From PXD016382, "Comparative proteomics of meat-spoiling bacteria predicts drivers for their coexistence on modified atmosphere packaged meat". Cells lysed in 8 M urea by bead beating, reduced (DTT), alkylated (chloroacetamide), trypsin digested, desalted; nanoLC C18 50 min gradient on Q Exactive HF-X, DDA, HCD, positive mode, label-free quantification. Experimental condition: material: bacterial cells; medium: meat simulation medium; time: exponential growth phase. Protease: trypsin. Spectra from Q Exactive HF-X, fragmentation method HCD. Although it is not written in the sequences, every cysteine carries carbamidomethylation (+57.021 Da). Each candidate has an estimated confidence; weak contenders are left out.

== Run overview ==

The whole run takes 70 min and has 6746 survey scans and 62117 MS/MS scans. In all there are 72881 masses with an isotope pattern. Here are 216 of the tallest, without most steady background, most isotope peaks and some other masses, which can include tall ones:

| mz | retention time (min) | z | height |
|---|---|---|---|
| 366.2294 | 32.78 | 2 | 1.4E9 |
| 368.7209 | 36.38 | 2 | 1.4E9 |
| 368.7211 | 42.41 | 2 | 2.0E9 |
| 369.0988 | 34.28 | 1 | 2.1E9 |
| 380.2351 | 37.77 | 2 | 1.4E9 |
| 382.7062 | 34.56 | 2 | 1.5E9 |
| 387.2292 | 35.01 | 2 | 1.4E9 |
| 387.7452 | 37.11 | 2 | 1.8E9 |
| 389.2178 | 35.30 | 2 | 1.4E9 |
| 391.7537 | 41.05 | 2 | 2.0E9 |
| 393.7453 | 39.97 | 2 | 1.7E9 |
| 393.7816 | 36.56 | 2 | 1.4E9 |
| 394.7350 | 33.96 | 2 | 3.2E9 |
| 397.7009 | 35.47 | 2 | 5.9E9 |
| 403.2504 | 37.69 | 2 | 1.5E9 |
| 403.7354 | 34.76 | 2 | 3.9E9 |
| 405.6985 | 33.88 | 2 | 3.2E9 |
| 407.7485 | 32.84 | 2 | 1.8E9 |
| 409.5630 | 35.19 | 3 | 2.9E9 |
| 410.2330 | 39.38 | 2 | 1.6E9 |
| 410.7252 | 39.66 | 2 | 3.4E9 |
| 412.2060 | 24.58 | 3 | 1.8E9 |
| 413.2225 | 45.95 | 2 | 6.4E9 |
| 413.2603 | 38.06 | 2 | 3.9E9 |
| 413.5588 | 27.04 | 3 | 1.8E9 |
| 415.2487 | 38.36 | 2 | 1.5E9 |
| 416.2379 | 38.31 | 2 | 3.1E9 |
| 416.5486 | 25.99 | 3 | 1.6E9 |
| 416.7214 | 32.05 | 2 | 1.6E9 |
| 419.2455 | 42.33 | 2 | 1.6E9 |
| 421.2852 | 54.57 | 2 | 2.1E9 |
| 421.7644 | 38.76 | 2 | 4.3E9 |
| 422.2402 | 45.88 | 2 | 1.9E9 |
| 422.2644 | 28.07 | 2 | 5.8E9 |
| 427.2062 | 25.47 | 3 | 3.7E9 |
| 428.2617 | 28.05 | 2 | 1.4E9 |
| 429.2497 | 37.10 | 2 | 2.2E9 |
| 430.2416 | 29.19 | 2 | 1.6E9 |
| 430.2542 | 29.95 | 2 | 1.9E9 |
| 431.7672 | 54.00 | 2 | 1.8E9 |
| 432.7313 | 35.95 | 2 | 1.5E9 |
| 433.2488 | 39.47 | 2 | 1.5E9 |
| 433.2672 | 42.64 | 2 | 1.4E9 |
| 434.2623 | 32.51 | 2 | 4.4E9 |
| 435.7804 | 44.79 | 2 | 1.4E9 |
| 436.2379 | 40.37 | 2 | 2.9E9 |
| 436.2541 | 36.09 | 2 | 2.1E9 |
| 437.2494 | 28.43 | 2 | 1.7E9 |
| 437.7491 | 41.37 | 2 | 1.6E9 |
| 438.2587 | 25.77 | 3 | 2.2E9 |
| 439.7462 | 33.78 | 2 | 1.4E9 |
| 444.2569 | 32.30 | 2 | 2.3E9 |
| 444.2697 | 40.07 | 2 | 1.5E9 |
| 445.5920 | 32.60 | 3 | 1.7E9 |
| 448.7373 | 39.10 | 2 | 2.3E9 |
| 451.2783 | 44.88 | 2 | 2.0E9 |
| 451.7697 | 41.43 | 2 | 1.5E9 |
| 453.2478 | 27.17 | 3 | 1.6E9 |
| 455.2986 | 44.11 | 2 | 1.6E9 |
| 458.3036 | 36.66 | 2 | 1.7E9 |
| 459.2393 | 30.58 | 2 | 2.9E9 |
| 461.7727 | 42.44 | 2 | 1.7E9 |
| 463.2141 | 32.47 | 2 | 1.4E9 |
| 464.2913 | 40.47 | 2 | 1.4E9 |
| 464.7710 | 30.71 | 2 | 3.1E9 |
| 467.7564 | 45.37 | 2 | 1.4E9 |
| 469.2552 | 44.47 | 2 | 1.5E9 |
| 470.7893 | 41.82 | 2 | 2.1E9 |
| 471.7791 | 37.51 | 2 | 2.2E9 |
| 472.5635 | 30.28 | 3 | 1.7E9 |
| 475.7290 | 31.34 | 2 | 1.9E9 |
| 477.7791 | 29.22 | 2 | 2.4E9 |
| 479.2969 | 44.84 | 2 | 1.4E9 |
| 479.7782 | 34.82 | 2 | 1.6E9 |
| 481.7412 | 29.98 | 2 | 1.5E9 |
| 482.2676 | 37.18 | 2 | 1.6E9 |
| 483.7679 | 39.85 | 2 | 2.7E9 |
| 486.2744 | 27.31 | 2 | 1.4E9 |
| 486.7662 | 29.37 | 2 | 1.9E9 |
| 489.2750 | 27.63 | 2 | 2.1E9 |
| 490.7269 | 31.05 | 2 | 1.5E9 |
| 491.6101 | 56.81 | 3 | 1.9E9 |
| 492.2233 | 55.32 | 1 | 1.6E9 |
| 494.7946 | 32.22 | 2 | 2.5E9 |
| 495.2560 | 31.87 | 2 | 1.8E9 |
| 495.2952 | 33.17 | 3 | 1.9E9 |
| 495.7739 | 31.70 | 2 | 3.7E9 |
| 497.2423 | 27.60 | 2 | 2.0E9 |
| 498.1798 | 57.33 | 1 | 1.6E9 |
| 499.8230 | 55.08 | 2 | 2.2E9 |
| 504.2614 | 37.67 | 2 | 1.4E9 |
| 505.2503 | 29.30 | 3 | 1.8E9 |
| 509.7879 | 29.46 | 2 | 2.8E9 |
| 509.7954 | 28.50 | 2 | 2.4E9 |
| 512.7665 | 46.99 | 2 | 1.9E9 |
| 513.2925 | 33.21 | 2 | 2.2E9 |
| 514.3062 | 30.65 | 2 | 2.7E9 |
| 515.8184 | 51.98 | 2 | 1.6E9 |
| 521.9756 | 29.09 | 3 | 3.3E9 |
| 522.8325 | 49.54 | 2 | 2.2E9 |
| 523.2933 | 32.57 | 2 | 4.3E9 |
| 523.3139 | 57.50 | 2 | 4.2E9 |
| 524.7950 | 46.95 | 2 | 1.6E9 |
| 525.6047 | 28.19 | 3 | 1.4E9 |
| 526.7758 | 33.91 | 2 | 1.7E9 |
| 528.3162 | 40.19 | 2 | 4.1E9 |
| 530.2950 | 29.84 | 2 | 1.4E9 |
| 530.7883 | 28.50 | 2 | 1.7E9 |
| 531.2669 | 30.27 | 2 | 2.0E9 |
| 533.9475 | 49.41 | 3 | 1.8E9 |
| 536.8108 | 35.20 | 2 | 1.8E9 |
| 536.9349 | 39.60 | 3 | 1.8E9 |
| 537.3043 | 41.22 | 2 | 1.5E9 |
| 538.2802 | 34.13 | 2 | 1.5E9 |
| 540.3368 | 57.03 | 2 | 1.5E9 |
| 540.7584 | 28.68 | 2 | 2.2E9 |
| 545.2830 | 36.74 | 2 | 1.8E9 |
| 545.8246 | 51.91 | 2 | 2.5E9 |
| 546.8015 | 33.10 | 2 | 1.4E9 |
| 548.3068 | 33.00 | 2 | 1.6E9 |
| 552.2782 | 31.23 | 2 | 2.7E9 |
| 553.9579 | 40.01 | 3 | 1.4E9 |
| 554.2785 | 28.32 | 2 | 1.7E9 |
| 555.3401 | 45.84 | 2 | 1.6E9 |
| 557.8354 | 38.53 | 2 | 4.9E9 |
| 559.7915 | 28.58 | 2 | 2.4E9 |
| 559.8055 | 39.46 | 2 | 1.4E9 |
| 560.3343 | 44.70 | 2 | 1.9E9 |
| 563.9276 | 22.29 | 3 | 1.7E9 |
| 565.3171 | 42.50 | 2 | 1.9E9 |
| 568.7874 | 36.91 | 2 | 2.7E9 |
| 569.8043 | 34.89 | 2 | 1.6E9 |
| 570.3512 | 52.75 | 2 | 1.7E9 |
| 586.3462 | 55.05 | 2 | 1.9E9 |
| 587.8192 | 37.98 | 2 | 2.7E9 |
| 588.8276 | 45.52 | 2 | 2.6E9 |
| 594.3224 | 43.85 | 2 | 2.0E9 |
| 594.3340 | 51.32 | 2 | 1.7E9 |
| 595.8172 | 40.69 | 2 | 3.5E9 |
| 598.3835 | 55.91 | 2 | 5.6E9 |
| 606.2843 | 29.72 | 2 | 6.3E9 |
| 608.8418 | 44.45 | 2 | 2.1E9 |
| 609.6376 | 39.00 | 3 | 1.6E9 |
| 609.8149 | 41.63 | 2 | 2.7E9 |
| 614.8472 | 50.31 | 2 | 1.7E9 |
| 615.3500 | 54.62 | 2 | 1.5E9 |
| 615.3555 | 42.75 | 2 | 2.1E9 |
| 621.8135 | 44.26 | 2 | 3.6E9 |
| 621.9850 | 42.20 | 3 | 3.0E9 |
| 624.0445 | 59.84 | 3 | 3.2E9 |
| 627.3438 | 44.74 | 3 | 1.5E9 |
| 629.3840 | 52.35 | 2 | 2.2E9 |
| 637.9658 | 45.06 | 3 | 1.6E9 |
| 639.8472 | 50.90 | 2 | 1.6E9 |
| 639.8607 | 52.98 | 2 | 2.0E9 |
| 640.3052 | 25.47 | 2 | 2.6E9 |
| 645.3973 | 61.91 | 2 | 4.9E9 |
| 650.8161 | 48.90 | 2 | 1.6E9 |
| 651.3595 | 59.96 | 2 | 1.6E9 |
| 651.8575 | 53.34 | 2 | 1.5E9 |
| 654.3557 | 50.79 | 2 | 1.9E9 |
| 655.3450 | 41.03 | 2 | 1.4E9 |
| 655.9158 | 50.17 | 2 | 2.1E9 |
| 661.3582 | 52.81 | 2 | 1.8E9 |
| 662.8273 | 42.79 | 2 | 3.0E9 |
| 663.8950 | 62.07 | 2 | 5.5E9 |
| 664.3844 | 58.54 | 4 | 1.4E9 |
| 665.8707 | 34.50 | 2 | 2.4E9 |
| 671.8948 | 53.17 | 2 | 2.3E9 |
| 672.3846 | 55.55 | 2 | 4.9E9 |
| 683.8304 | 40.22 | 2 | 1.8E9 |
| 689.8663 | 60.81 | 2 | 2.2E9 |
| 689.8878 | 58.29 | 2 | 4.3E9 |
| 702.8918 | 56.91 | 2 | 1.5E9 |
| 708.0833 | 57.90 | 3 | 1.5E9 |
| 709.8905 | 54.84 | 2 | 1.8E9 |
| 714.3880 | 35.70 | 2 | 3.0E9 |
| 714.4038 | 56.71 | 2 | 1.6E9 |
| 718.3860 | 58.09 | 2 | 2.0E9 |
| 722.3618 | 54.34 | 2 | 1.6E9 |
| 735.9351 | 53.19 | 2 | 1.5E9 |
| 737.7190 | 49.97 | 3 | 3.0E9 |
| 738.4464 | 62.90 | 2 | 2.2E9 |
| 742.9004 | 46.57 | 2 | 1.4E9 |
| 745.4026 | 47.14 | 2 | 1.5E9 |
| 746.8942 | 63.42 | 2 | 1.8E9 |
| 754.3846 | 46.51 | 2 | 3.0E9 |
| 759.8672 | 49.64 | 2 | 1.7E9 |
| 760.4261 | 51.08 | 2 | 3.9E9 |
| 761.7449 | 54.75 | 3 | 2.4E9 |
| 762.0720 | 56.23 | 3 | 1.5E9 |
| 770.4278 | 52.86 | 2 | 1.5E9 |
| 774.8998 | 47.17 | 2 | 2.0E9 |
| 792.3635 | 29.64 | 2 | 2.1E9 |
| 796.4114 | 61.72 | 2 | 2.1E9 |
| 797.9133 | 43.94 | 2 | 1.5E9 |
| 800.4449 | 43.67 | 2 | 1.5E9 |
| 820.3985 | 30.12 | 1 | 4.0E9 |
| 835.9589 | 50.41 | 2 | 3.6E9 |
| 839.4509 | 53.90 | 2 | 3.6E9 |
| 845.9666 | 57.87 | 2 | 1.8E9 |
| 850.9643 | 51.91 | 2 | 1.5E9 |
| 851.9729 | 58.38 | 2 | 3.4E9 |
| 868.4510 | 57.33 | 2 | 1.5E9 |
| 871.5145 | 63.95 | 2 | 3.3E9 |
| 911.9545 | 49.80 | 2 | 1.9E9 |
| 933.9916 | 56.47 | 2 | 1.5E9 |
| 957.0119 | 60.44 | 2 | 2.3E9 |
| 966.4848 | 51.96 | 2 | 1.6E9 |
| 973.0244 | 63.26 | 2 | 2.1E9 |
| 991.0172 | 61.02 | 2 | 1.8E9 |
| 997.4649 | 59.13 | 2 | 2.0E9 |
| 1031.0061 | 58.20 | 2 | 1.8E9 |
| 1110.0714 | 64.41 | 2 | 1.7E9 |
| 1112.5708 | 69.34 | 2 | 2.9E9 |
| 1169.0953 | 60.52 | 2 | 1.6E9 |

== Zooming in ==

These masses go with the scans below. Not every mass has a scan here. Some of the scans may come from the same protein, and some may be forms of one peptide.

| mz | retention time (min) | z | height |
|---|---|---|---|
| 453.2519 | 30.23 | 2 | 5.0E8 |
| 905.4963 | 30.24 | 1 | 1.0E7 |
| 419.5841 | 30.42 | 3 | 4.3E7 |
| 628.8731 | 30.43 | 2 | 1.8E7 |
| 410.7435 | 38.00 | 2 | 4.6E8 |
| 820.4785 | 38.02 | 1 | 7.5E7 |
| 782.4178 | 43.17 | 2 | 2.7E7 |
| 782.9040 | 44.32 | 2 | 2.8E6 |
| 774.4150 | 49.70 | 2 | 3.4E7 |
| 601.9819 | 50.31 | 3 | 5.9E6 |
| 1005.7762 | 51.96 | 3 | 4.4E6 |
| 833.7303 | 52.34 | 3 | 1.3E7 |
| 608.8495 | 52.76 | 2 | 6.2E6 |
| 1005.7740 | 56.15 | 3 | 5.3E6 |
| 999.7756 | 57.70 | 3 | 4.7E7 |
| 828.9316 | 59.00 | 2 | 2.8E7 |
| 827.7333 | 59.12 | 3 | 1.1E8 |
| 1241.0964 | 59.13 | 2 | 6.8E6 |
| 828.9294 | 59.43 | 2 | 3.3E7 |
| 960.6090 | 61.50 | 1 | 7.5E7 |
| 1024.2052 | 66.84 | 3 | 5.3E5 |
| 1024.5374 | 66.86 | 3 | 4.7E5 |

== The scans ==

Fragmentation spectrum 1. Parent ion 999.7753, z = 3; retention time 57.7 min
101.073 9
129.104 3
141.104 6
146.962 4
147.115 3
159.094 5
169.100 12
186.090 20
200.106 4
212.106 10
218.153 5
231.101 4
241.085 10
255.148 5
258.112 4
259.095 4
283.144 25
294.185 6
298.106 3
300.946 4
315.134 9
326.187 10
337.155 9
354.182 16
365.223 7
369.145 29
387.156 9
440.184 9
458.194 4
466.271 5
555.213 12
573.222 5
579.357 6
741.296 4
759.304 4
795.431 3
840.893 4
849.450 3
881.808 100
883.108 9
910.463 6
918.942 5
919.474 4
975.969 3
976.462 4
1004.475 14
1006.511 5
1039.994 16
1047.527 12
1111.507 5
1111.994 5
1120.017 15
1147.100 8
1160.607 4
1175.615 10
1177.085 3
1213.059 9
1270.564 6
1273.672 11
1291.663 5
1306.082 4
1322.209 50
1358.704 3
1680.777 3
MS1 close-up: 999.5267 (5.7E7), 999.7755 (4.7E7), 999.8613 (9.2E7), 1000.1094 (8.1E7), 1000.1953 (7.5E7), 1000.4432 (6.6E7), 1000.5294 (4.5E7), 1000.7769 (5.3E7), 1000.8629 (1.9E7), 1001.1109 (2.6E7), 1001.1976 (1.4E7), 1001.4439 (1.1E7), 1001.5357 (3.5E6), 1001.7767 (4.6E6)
Peptide call: EEQADWCAGNGVEMEMLHDTDLTFAK
P(correct): 0.99
Other candidates: none close
Protein: a variant or close relative of Lipid hydroperoxide peroxidase (CKN69_11900, A0A7Z8CWE8)
Identified fragments:
101.073 immonium Q
129.104 y1-H2O
147.115 y1
159.094 immonium W
218.153 y2
231.101 a2
241.085 b2-H2O
259.095 b2
315.134 int(QAD)
365.223 y3
369.145 b3-H2O
387.156 b3
440.184 b4-H2O
458.194 b4
466.271 y4
555.213 b5-H2O
573.222 b5
579.357 y5
741.296 b6-H2O
759.304 b6
795.431 y7
840.893 y14^2
910.463 y8
918.942 y16^2
975.969 y17^2
976.462 y17^2+i
1004.475 y18^2
1039.994 y19^2
1047.527 y9
1120.017 y20^2
1160.607 y10
1213.059 y21^2
1270.564 y22^2
1291.663 y11
1306.082 y23^2
1680.777 y14

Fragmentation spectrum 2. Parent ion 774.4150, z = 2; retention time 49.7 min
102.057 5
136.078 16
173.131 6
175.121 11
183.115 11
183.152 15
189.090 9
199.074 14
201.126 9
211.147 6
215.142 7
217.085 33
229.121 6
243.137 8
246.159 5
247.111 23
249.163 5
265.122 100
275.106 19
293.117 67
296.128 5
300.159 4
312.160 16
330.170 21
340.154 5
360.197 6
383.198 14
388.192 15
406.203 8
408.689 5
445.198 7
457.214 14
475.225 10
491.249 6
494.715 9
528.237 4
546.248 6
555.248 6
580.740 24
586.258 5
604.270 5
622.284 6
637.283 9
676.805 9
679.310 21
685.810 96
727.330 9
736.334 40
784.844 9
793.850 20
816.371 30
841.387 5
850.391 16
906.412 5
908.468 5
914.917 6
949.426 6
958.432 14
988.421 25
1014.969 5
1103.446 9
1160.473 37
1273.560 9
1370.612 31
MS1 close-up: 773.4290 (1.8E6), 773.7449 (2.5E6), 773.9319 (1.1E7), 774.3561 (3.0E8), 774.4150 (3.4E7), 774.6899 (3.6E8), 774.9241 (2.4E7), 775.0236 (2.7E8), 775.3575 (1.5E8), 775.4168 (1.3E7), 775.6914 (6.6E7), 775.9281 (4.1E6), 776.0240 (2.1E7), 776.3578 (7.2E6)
Peptide call: LEGVQLMTISNNTK
P(correct): 0.50
Other candidates: none close
Protein: Lipid hydroperoxide peroxidase (CKN69_11900, A0A7Z8CWE8), if the peptide is right
Identified fragments:
215.142 a2
243.137 b2
300.159 b3
546.248 y5-NH3
908.468 y8

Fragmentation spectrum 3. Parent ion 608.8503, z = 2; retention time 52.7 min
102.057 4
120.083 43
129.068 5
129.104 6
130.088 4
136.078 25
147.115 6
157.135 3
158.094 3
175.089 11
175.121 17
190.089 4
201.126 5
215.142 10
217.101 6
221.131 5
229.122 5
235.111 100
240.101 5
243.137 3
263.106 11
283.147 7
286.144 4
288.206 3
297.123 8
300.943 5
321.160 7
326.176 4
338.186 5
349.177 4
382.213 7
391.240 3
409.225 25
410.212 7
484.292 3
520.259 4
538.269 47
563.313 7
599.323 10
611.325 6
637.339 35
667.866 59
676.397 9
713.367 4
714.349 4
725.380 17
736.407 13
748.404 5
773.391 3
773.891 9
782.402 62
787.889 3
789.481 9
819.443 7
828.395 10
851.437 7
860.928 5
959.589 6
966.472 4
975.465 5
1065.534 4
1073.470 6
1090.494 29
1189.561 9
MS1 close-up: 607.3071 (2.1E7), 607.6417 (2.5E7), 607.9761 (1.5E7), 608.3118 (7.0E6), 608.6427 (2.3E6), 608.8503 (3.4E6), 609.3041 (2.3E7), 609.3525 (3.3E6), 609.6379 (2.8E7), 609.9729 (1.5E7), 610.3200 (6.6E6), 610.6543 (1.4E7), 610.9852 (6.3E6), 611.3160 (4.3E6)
Peptide call: EQGLLLTLSDK
P(correct): 0.90
Other candidates: none close
Protein: ERF family protein (MX635_08370, A0A4R9CKF2)
Identified fragments:
102.057 a1
129.104 y1-H2O
130.088 y1-NH3
147.115 y1
240.101 b2-H2O
297.123 b3-H2O
349.177 y3
410.212 b4-H2O
563.313 y5
676.397 y6
789.481 y7
959.589 y9
Probable second peptide in the scan: DFNDLRVDDVVEAYR (3+, m/z 609.30): y1 175.121, b2 263.106, y2 338.186, y3 409.225, y4 538.269, y5 637.339, y6 736.407, y7 851.437, y8 966.472, b8 975.465, y9 1065.534, b9 1090.494, b10 1189.561

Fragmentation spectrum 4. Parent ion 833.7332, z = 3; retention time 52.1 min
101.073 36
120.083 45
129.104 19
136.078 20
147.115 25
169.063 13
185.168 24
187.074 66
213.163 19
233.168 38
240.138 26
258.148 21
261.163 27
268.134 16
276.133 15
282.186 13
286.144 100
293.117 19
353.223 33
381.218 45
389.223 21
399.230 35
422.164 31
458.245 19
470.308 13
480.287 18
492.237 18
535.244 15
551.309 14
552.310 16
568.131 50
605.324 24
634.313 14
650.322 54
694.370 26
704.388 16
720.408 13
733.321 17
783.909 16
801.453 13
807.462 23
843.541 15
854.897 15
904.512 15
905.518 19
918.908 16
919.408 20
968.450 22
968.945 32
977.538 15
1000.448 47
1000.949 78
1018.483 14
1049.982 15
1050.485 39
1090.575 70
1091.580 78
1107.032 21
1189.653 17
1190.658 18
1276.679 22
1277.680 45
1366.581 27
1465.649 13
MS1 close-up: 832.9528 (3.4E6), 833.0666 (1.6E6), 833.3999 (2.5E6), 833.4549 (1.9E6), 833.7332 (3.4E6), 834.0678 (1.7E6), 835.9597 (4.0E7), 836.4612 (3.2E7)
Peptide call: EGVLVYEEIVSEM[+15.9949]SHEPNYEK at M+2
P(correct): 0.85
Other candidates: none close
Protein: Lipid hydroperoxide peroxidase (CKN69_11900, A0A7Z8CWE8)
Identified fragments:
129.104 y1-H2O
136.078 immonium Y
147.115 y1
169.063 b2-H2O
187.074 b2
258.148 a3
268.134 b3-H2O
286.144 b3
381.218 b4-H2O
399.230 b4
422.164 int(YEE)
480.287 b5-H2O
535.244 int(YEEI)
650.322 y5
733.321 y12^2
918.908 y15^2
919.408 y15^2+i
968.450 y16-CH4SO^2
968.945 y16-CH4SO^2+i
1000.448 y16^2
1000.949 y16^2+i
1049.982 y17^2
1050.485 y17^2+i
1366.581 y11
1465.649 y12

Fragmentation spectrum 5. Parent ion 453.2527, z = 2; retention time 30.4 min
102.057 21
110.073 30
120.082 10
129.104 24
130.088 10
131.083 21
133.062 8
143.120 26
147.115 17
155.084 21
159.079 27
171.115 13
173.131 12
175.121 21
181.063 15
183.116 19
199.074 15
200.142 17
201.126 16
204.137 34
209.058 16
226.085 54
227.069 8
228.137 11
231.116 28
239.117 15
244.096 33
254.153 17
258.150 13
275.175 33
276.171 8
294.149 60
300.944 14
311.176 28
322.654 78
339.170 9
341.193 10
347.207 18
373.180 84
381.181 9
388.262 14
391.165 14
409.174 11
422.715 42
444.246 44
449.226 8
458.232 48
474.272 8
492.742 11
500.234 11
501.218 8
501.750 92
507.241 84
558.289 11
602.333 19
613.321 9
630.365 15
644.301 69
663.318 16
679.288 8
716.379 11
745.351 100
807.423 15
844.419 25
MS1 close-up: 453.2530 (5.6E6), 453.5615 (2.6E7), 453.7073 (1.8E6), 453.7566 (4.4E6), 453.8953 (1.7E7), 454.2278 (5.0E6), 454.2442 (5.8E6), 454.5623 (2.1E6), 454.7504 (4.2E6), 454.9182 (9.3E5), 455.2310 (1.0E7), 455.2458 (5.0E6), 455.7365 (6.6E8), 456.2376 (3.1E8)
Peptide call: QFNQIAGK
P(correct): 0.90
Other candidates: none close
Protein: Lipid hydroperoxide peroxidase (CKN69_11900, A0A7Z8CWE8)
Identified fragments:
120.082 immonium F
129.104 y1-H2O
130.088 y1-NH3
147.115 y1
204.137 y2
258.150 y3-NH3
275.175 y3
388.262 y4
444.246 precursor-H2O^2
500.234 b4-H2O
501.218 b4-NH3
613.321 b5-H2O
630.365 y6

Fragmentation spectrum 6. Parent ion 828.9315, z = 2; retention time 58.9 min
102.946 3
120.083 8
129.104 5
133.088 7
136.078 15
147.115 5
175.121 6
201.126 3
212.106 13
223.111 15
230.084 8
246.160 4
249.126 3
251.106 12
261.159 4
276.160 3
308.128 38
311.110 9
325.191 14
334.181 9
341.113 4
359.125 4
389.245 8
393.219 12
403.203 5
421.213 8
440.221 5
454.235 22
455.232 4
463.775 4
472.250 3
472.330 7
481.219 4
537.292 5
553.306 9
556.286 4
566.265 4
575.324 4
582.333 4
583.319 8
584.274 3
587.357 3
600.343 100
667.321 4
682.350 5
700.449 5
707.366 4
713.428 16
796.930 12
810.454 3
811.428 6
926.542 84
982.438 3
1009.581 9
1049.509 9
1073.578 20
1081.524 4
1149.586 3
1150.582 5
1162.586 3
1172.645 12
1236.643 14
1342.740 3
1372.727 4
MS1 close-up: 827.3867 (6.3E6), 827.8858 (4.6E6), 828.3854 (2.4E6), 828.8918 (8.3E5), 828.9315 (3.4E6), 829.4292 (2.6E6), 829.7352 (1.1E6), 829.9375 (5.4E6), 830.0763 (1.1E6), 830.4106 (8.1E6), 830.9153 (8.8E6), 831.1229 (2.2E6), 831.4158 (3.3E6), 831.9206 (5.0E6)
Peptide call: SYGLYM[+15.9949]PELDLLAR
P(correct): 0.99
Other candidates: none close
Protein: Lipid hydroperoxide peroxidase (CKN69_11900, A0A7Z8CWE8)
Identified fragments:
136.078 immonium Y
175.121 y1
223.111 a2
246.160 y2
251.106 b2
308.128 b3
334.181 int(YGL)
393.219 a4
403.203 b4-H2O
421.213 b4
463.775 y8^2
472.330 y4
481.219 int(GLYM[+15.9949])
537.292 y9^2
556.286 a5
566.265 b5-H2O
584.274 b5
587.357 y5
667.321 b6-CH4SO
700.449 y6
796.930 precursor-CH4SO^2
926.542 y8
1009.581 y9-CH4SO
1073.578 y9
1172.645 y10-CH4SO
1236.643 y10

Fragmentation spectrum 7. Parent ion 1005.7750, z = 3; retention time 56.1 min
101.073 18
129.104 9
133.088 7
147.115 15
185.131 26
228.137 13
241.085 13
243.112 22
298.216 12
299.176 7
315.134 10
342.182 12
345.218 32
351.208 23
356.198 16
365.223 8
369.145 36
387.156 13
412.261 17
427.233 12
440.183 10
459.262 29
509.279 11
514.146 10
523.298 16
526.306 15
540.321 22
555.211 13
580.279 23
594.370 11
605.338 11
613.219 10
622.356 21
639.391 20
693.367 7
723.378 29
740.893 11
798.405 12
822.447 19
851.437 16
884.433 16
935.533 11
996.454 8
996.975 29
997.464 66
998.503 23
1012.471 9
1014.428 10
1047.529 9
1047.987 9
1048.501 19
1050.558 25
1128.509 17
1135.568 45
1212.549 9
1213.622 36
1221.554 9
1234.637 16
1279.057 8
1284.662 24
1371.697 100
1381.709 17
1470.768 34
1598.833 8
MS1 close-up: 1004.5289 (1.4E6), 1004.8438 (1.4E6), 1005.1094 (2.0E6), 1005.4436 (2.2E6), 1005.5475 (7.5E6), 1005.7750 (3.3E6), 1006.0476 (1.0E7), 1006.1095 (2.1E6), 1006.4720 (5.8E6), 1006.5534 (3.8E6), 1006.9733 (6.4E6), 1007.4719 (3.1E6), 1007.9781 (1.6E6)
Peptide call: EEQADWCAGNGVEMEM[+15.9949]LHDTDLTFAK at M+2
P(correct): 0.25
Other candidates: EEQADWCAGNGVEM[+15.9949]EMLHDTDLTFAK at M+2 0.20; EEQADWCAGN[+0.9840]GVEM[+15.9949]EMLHDTDLTFAK at M+1 0.10
Protein: a variant or close relative of Lipid hydroperoxide peroxidase (CKN69_11900, A0A7Z8CWE8), if the peptide is right
Identified fragments (best match):
101.073 immonium Q
129.104 y1-H2O
147.115 y1
241.085 b2-H2O
365.223 y3
369.145 b3-H2O
387.156 b3
440.183 b4-H2O
555.211 b5-H2O
1012.471 y18^2
1047.529 y9
1047.987 y19^2

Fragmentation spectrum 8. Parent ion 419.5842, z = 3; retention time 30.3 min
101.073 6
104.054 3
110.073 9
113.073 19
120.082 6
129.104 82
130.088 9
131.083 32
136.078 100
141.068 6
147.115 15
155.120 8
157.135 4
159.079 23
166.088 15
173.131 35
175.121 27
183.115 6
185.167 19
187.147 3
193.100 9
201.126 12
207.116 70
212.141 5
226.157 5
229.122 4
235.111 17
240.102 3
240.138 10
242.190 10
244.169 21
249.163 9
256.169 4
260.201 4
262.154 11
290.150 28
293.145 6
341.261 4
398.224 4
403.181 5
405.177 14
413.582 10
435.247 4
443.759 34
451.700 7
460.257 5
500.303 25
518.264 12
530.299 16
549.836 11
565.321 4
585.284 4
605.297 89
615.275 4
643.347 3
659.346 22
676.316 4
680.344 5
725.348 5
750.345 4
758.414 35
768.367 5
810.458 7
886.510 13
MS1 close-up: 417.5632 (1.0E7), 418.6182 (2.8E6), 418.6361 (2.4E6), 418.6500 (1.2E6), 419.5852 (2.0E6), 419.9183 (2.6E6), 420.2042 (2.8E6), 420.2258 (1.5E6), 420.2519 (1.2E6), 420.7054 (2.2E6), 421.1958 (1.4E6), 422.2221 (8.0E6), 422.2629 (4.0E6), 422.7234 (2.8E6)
Peptide call: GTVIKVEGTQPK
P(correct): 0.99
Other candidates: none close
Protein: Lipid hydroperoxide peroxidase (CKN69_11900, A0A7Z8CWE8)
Identified fragments:
101.073 immonium Q
129.104 y1-H2O
130.088 y1-NH3
131.083 a2
141.068 b2-H2O
147.115 y1
159.079 b2
226.157 y2-H2O
240.138 b3-H2O
244.169 y2
341.261 int(VIK)
413.582 precursor-H2O^3
435.247 y8-NH3^2
443.759 y8^2
500.303 y9^2
530.299 y5
549.836 y10^2
659.346 y6
758.414 y7
886.510 y8
Probable second peptide in the scan: AYSIDDR (2+, m/z 420.20): y1 175.121, b2 235.111, y2 290.150, y3 405.177, y4 518.264, y5 605.297, y6 768.367

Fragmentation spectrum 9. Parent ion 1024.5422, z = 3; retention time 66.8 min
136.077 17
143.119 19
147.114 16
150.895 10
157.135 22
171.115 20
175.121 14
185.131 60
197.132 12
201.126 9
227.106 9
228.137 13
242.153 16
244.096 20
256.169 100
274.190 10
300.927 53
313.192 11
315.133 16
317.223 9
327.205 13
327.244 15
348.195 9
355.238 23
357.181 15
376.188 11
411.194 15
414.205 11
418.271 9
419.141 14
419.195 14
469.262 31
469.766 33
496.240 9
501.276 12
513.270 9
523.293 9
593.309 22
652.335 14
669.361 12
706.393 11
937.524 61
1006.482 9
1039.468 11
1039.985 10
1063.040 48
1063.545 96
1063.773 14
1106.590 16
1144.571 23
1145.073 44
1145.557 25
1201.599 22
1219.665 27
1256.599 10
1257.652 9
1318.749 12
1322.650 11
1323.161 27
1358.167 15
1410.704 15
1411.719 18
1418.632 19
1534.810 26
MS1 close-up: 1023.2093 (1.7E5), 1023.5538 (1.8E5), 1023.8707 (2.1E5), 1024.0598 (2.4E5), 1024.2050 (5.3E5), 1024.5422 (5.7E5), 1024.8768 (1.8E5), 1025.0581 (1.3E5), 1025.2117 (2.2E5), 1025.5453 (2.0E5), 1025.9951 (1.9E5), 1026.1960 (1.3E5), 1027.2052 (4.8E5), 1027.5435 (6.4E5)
Peptide call: AIAVANELYPEIEFVHTDFDTYLTGLK at M+2
P(correct): 0.90
Other candidates: none close
Protein: Alpha-mannosidase (MX635_13300, A0AAW8RC83)
Identified fragments:
136.077 immonium Y
147.114 y1
157.135 a2
185.131 b2
201.126 y4-NH3^2
242.153 int(AVA)
256.169 b3
315.133 int(ANE)
317.223 y3
327.244 a4
355.238 b4
357.181 int(NEL)
376.188 int(EFV)
414.205 int(VANE)
418.271 y4
523.293 b6-NH3
652.335 b7-NH3
669.361 b7
1063.040 y18^2
1063.545 y18^2+i
1144.571 y19^2
1145.073 y19^2+i
1322.650 y22^2
1323.161 y22^2+i
1358.167 y23^2
1410.704 y12
1411.719 y12+i

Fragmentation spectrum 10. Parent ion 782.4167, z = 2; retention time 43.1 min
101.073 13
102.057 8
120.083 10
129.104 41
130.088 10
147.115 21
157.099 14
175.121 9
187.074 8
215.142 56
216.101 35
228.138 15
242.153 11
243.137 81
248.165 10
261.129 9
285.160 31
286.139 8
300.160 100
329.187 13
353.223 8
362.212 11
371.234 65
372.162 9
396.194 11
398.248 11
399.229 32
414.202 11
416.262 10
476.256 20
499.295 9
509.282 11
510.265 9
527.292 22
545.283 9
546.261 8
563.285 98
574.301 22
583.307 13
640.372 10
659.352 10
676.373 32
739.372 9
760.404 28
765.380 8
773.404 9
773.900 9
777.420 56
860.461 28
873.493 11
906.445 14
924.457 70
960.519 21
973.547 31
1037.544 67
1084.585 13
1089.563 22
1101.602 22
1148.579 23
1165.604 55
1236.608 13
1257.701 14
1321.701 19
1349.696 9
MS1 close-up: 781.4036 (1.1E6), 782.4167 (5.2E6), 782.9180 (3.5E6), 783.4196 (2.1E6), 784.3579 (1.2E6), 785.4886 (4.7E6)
Peptide call: LEGVQLM[+15.9949]TISNNTK
P(correct): 0.99
Other candidates: none close
Protein: Lipid hydroperoxide peroxidase (CKN69_11900, A0A7Z8CWE8)
Identified fragments:
101.073 immonium Q
102.057 immonium E
129.104 y1-H2O
130.088 y1-NH3
147.115 y1
157.099 int(GV)
187.074 int(EG)
215.142 a2
228.138 int(VQ)
242.153 int(QL)
243.137 b2
248.165 y2
261.129 int(LM[+15.9949])
285.160 int(GVQ)
300.160 b3
362.212 y3
371.234 a4
398.248 int(GVQL)
399.229 b4
414.202 int(EGVQ)
476.256 y4
499.295 a5
509.282 b5-H2O
510.265 b5-NH3
527.292 b5
546.261 y5-NH3
563.285 y5
574.301 y10-H2O^2
583.307 y10^2
640.372 b6
676.373 y6
773.404 precursor-H2O^2
773.900 precursor-NH3^2
777.420 y7
860.461 y8-CH4SO
906.445 y8-H2O
924.457 y8
973.547 y9-CH4SO
1037.544 y9
1101.602 y10-CH4SO
1148.579 y10-NH3
1165.604 y10
1257.701 y12-CH4SO
1321.701 y12
Probable second peptide in the scan: SQLM[+15.9949]ESITNEQLR (2+, m/z 782.90): y1 175.121, b2 216.101, b3 329.187, y5 659.352, y6 760.404, y7 873.493, y8 960.519, y9 1089.563, y10 1236.608, y11 1349.696

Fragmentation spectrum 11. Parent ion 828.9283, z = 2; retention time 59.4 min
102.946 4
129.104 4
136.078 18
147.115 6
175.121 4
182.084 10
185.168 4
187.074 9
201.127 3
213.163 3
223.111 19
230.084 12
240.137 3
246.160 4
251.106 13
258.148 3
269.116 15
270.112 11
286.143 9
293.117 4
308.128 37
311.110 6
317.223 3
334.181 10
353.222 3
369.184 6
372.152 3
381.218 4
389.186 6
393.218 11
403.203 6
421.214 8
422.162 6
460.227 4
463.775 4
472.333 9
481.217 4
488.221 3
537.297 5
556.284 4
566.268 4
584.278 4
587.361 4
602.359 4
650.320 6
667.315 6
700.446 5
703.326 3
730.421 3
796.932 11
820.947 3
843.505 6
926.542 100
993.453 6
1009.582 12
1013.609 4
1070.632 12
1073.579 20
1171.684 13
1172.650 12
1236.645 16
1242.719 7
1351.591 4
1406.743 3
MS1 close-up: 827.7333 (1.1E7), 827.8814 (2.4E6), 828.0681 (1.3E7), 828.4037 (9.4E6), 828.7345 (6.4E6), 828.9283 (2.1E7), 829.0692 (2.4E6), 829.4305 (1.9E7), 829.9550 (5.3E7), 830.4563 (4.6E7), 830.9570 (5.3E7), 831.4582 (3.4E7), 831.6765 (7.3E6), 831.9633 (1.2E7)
Same precursor as scan 6 and at about the same time. Shared peaks include scan 6's y4, y5, y6, y8, y8^2, y9, y9^2 and y10.
Peptide call: SYGLYM[+15.9949]PELDLLAR
P(correct): 0.99
Other candidates: none close
Protein: Lipid hydroperoxide peroxidase (CKN69_11900, A0A7Z8CWE8)
Identified fragments:
136.078 immonium Y
175.121 y1
223.111 a2
246.160 y2
251.106 b2
308.128 b3
311.110 int(YM[+15.9949])
334.181 int(YGL)
393.218 a4
403.203 b4-H2O
421.214 b4
463.775 y8^2
472.333 y4
481.217 int(GLYM[+15.9949])
537.297 y9^2
556.284 a5
566.268 b5-H2O
584.278 b5
587.361 y5
667.315 b6-CH4SO
700.446 y6
796.932 precursor-CH4SO^2
926.542 y8
1009.582 y9-CH4SO
1073.579 y9
1172.650 y10-CH4SO
1236.645 y10
1406.743 y12

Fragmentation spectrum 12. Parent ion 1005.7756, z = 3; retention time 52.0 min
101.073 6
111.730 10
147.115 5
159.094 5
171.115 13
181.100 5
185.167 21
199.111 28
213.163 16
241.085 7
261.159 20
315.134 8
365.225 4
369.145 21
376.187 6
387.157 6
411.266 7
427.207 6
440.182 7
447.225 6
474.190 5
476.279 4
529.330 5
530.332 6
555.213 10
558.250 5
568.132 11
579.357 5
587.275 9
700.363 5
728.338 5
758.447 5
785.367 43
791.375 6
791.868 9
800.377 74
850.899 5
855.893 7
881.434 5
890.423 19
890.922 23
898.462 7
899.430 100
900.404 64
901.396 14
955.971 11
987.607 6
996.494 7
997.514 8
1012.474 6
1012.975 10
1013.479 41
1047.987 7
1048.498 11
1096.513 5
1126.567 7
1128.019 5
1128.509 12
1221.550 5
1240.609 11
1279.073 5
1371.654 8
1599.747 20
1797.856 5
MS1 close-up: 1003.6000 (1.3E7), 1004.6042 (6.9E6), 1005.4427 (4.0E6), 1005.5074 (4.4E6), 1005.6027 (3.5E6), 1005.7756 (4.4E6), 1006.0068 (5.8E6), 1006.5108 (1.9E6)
Peptide call: EEQADWCAGNGVEMEM[+15.9949]LHDTDLTFAK at M+2
P(correct): 0.25
Other candidates: EEQADWCAGNGVEM[+15.9949]EMLHDTDLTFAK at M+2 0.20; EEQADWCAGN[+0.9840]GVEM[+15.9949]EMLHDTDLTFAK at M+1 0.15
Protein: a variant or close relative of Lipid hydroperoxide peroxidase (CKN69_11900, A0A7Z8CWE8), if the peptide is right
Identified fragments (best match):
101.073 immonium Q
147.115 y1
159.094 immonium W
241.085 b2-H2O
365.225 y3
369.145 b3-H2O
387.157 b3
440.182 b4-H2O
447.225 y8-NH3^2
555.213 b5-H2O
579.357 y5
1012.474 y18^2
1012.975 y18^2+i
1013.479 y18^2+2i
1047.987 y19^2
1128.019 y20^2

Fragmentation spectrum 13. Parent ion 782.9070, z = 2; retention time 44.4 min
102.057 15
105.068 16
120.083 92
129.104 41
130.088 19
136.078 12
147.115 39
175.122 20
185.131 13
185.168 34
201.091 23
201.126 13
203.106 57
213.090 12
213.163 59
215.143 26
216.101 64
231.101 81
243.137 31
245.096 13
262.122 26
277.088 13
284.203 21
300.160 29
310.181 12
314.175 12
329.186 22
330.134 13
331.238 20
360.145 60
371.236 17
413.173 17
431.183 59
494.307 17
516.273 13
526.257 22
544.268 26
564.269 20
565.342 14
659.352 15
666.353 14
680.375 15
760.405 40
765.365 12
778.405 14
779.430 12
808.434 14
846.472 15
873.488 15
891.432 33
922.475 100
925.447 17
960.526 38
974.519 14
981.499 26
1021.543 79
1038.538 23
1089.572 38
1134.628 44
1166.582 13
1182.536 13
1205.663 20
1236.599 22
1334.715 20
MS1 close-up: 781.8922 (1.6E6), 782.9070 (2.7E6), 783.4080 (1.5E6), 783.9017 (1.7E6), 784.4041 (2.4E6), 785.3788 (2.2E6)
Against scan 10, this peptide measures about 0.98 Da heavier. Shared peaks include that scan's b2, b3 and y1. Moved by the same mass: scan 10's y5 to 564.269, y7 to 778.405, y8 to 925.447, y9 to 1038.538, y10 to 1166.582.
Peptide call: LEGVQLM[+15.9949]TISN[+0.9840]NTK
P(correct): 0.50
Other candidates: LEGVQLM[+15.9949]TISNN[+0.9840]TK 0.35
Positional isomers that this scan does not fully resolve.
Protein: Lipid hydroperoxide peroxidase (CKN69_11900, A0A7Z8CWE8)
Identified fragments (best match):
102.057 immonium E
129.104 y1-H2O
130.088 y1-NH3
147.115 y1
215.143 a2
243.137 b2
300.160 b3
564.269 y5
659.352 y6-H2O
778.405 y7
925.447 y8
1038.538 y9
1166.582 y10

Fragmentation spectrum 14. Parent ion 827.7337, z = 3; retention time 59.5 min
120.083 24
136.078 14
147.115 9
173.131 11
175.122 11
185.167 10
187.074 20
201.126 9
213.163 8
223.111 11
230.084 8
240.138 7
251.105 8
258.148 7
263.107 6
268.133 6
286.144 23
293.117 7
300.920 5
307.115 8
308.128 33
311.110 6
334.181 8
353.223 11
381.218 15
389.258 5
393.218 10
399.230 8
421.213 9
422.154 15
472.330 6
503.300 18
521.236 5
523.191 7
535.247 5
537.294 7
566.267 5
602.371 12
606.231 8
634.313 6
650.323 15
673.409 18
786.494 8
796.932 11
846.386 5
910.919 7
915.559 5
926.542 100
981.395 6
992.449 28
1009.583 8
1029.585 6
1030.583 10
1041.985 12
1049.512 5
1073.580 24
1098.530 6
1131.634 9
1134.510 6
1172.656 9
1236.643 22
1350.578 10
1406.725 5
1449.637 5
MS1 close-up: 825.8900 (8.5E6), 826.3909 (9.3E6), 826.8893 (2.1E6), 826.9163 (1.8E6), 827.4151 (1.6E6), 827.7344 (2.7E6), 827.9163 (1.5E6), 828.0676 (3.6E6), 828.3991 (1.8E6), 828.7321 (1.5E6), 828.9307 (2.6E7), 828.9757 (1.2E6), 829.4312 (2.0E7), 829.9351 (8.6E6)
Peptide call: EGVLVYEEIVSEMSHEPNYEK
P(correct): 0.99
Other candidates: none close
Protein: Lipid hydroperoxide peroxidase (CKN69_11900, A0A7Z8CWE8)
Identified fragments:
136.078 immonium Y
147.115 y1
187.074 b2
258.148 a3
268.133 b3-H2O
286.144 b3
381.218 b4-H2O
399.230 b4
421.213 y3-H2O
535.247 int(YEEI)
650.323 y5
846.386 y14^2
910.919 y15^2
992.449 y16^2
1041.985 y17^2
1098.530 y18^2
1134.510 y9
1350.578 y11
1449.637 y12

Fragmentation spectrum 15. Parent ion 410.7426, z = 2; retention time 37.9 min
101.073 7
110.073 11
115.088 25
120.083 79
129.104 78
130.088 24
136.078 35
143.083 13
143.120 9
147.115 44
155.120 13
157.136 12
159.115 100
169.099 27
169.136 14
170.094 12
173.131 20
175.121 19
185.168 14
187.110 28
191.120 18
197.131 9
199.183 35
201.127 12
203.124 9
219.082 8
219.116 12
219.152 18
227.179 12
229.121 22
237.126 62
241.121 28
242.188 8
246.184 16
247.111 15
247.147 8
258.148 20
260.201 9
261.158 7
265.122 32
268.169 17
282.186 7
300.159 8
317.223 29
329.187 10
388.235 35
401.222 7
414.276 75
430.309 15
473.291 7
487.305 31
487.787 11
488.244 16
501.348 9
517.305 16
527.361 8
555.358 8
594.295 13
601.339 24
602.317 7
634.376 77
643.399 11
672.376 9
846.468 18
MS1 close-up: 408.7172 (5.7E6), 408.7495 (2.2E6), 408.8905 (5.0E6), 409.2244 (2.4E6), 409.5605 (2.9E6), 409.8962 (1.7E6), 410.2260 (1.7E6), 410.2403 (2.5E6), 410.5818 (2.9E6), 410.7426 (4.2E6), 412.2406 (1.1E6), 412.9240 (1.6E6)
Peptide call: SVFVVNR
P(correct): 0.95
Other candidates: none close
Protein: Lipid hydroperoxide peroxidase (CKN69_11900, A0A7Z8CWE8)
Identified fragments:
120.083 immonium F
159.115 a2
169.099 b2-H2O
175.121 y1
187.110 b2
388.235 y3
487.305 y4
634.376 y5

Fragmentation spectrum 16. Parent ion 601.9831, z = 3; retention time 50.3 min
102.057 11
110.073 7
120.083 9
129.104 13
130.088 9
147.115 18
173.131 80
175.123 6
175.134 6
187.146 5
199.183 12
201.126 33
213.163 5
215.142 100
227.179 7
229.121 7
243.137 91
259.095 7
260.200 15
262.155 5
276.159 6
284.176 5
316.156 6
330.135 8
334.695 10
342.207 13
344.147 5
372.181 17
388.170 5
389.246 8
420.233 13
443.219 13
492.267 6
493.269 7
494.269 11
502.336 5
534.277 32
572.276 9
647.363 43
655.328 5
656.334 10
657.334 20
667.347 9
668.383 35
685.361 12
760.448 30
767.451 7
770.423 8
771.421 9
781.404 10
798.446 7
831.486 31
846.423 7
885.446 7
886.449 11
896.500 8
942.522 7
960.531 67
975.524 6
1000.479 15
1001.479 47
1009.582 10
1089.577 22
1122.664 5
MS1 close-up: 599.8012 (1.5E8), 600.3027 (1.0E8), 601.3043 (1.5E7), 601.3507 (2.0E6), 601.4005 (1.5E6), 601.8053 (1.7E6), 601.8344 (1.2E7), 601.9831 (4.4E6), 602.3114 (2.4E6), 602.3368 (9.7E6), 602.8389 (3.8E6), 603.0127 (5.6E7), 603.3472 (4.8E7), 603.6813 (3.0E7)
Peptide call: IEDLDTDSHYLLLEK
P(correct): 0.90
Other candidates: none close
Protein: ERF family protein (MX635_08370, A0A4R9CKF2)
Identified fragments:
102.057 immonium E
110.073 immonium H
129.104 y1-H2O
130.088 y1-NH3
147.115 y1
215.142 a2
243.137 b2
276.159 y2
344.147 int(DLD)
388.170 int(SHY)
389.246 y3
502.336 y4
667.347 y11^2
781.404 y13^2
Probable second peptide in the scan: IEEALLNCLK (2+, m/z 601.83): y2 260.200, b3 372.181, y3 420.233, b4 443.219, y4 534.277, y5 647.363, y6 760.448, y7 831.486, y8 960.531, y9 1089.577

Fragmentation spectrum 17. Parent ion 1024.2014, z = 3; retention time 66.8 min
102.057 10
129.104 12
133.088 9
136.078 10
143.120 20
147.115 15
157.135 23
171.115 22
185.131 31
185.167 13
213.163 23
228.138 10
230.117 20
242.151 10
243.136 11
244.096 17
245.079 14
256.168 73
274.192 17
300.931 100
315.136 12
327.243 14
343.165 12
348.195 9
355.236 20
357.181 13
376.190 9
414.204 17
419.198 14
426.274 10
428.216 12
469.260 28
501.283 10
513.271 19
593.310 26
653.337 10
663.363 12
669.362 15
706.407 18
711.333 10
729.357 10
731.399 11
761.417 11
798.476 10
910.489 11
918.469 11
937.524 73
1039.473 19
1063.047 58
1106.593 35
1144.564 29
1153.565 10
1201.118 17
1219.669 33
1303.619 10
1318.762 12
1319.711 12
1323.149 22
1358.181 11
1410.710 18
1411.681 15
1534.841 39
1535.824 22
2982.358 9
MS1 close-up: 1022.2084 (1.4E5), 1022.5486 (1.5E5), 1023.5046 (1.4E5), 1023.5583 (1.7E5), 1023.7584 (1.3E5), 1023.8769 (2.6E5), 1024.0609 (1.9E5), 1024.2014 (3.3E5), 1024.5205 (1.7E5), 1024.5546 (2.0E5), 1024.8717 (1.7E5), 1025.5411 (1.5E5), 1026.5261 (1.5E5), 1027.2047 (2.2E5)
Peptide call: AIAVANELYPEIEFVHTDFDTYLTGLK at M+1
P(correct): 0.90
Other candidates: none close
Protein: Alpha-mannosidase (MX635_13300, A0AAW8RC83)
Identified fragments:
102.057 immonium E
129.104 y1-H2O
136.078 immonium Y
147.115 y1
157.135 a2
185.131 b2
242.151 int(AVA)
256.168 b3
315.136 int(ANE)
327.243 a4
355.236 b4
357.181 int(NEL)
376.190 int(EFV)
414.204 int(VANE)
426.274 b5
428.216 int(ANEL)
669.362 b7
910.489 y8
1063.047 y18^2
1144.564 y19^2
1201.118 y20^2
1358.181 y23^2
1410.710 y12

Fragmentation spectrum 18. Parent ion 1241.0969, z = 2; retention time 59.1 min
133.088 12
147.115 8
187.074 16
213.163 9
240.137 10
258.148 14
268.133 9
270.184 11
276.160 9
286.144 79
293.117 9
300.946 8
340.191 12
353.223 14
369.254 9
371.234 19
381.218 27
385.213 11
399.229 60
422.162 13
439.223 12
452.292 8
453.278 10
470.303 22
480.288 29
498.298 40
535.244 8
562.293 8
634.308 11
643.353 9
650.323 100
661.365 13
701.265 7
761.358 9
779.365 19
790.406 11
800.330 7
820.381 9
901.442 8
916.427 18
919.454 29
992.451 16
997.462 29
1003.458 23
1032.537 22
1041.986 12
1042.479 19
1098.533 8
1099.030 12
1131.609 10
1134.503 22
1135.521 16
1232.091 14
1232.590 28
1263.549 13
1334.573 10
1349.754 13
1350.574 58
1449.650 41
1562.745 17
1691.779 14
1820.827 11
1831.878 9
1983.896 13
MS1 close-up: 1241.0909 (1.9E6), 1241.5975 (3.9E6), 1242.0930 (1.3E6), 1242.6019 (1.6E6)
The same neutral mass as scan 14, in a different charge state and at about the same time. The peaks in common include that scan's y1, y5, y9, y11, y12, y16^2, y17^2 and y18^2.
Peptide call: EGVLVYEEIVSEMSHEPNYEK
P(correct): 0.99
Other candidates: none close
Protein: Lipid hydroperoxide peroxidase (CKN69_11900, A0A7Z8CWE8)
Identified fragments:
147.115 y1
187.074 b2
213.163 int(VL)
258.148 a3
268.133 b3-H2O
270.184 int(GVL)
276.160 y2
286.144 b3
293.117 int(YE)
369.254 int(GVLV)
371.234 a4
381.218 b4-H2O
399.229 b4
422.162 int(YEE)
439.223 y3
470.303 a5
480.288 b5-H2O
498.298 b5
535.244 int(YEEI)
643.353 b6-H2O
650.323 y5
661.365 b6
761.358 y6-H2O
779.365 y6
790.406 b7
901.442 b8-H2O
916.427 y7
919.454 b8
992.451 y16^2
1003.458 y8
1032.537 b9
1041.986 y17^2
1042.479 y17^2+i
1098.533 y18^2
1099.030 y18^2+i
1131.609 b10
1134.503 y9
1232.091 precursor-H2O^2
1232.590 precursor-NH3^2
1263.549 y10
1350.574 y11
1449.650 y12
1562.745 y13
1691.779 y14
1820.827 y15
1831.878 b16
1983.896 y16

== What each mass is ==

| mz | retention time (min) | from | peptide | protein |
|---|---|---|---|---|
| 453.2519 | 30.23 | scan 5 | QFNQIAGK | Lipid hydroperoxide peroxidase (A0A7Z8CWE8) |
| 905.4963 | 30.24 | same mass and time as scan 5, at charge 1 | QFNQIAGK | Lipid hydroperoxide peroxidase (A0A7Z8CWE8) |
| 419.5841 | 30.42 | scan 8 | GTVIKVEGTQPK | Lipid hydroperoxide peroxidase (A0A7Z8CWE8) |
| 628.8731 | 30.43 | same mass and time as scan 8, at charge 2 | GTVIKVEGTQPK | Lipid hydroperoxide peroxidase (A0A7Z8CWE8) |
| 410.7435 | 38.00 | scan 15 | SVFVVNR | Lipid hydroperoxide peroxidase (A0A7Z8CWE8) |
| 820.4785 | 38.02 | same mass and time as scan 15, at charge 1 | SVFVVNR | Lipid hydroperoxide peroxidase (A0A7Z8CWE8) |
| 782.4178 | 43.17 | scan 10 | LEGVQLM[+15.9949]TISNNTK | Lipid hydroperoxide peroxidase (A0A7Z8CWE8) |
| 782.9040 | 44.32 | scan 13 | LEGVQLM[+15.9949]TISN[+0.9840]NTK (site uncertain) | Lipid hydroperoxide peroxidase (A0A7Z8CWE8) |
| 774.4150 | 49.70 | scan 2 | LEGVQLMTISNNTK (uncertain) | Lipid hydroperoxide peroxidase (A0A7Z8CWE8), if the peptide is right |
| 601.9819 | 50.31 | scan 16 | IEDLDTDSHYLLLEK | ERF family protein (A0A4R9CKF2) |
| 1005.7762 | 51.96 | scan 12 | EEQADWCAGNGVEMEM[+15.9949]LHDTDLTFAK at M+2 (only a guess) | a variant or close relative of Lipid hydroperoxide peroxidase (A0A7Z8CWE8), if the peptide is right |
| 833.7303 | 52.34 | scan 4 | EGVLVYEEIVSEM[+15.9949]SHEPNYEK at M+2 | Lipid hydroperoxide peroxidase (A0A7Z8CWE8) |
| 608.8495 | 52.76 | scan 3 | EQGLLLTLSDK | ERF family protein (A0A4R9CKF2) |
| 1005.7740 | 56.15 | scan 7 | EEQADWCAGNGVEMEM[+15.9949]LHDTDLTFAK at M+2 (only a guess) | a variant or close relative of Lipid hydroperoxide peroxidase (A0A7Z8CWE8), if the peptide is right |
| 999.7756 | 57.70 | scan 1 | EEQADWCAGNGVEMEMLHDTDLTFAK | a variant or close relative of Lipid hydroperoxide peroxidase (A0A7Z8CWE8) |
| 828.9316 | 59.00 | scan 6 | SYGLYM[+15.9949]PELDLLAR | Lipid hydroperoxide peroxidase (A0A7Z8CWE8) |
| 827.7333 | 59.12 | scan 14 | EGVLVYEEIVSEMSHEPNYEK | Lipid hydroperoxide peroxidase (A0A7Z8CWE8) |
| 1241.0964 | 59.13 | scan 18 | EGVLVYEEIVSEMSHEPNYEK | Lipid hydroperoxide peroxidase (A0A7Z8CWE8) |
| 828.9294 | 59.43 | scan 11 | SYGLYM[+15.9949]PELDLLAR | Lipid hydroperoxide peroxidase (A0A7Z8CWE8) |
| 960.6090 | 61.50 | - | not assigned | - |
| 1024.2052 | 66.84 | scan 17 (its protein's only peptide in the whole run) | AIAVANELYPEIEFVHTDFDTYLTGLK at M+1 | Alpha-mannosidase (A0AAW8RC83) (rests on one peptide) |
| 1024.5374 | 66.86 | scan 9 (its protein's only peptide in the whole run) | AIAVANELYPEIEFVHTDFDTYLTGLK at M+2 | Alpha-mannosidase (A0AAW8RC83) (rests on one peptide) |

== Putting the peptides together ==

- Scans 1, 4, 5, 6, 8, 10, 11, 13, 14, 15 and 18: 7 peptides of Lipid hydroperoxide peroxidase (CKN69_11900, A0A7Z8CWE8) or of its close relatives. Scans 2, 7 and 12 may belong here too.
- Scans 3 and 16: 2 peptides of ERF family protein (MX635_08370, A0A4R9CKF2). These scans cover residues 48-58 and 181-195 of its 220 residues.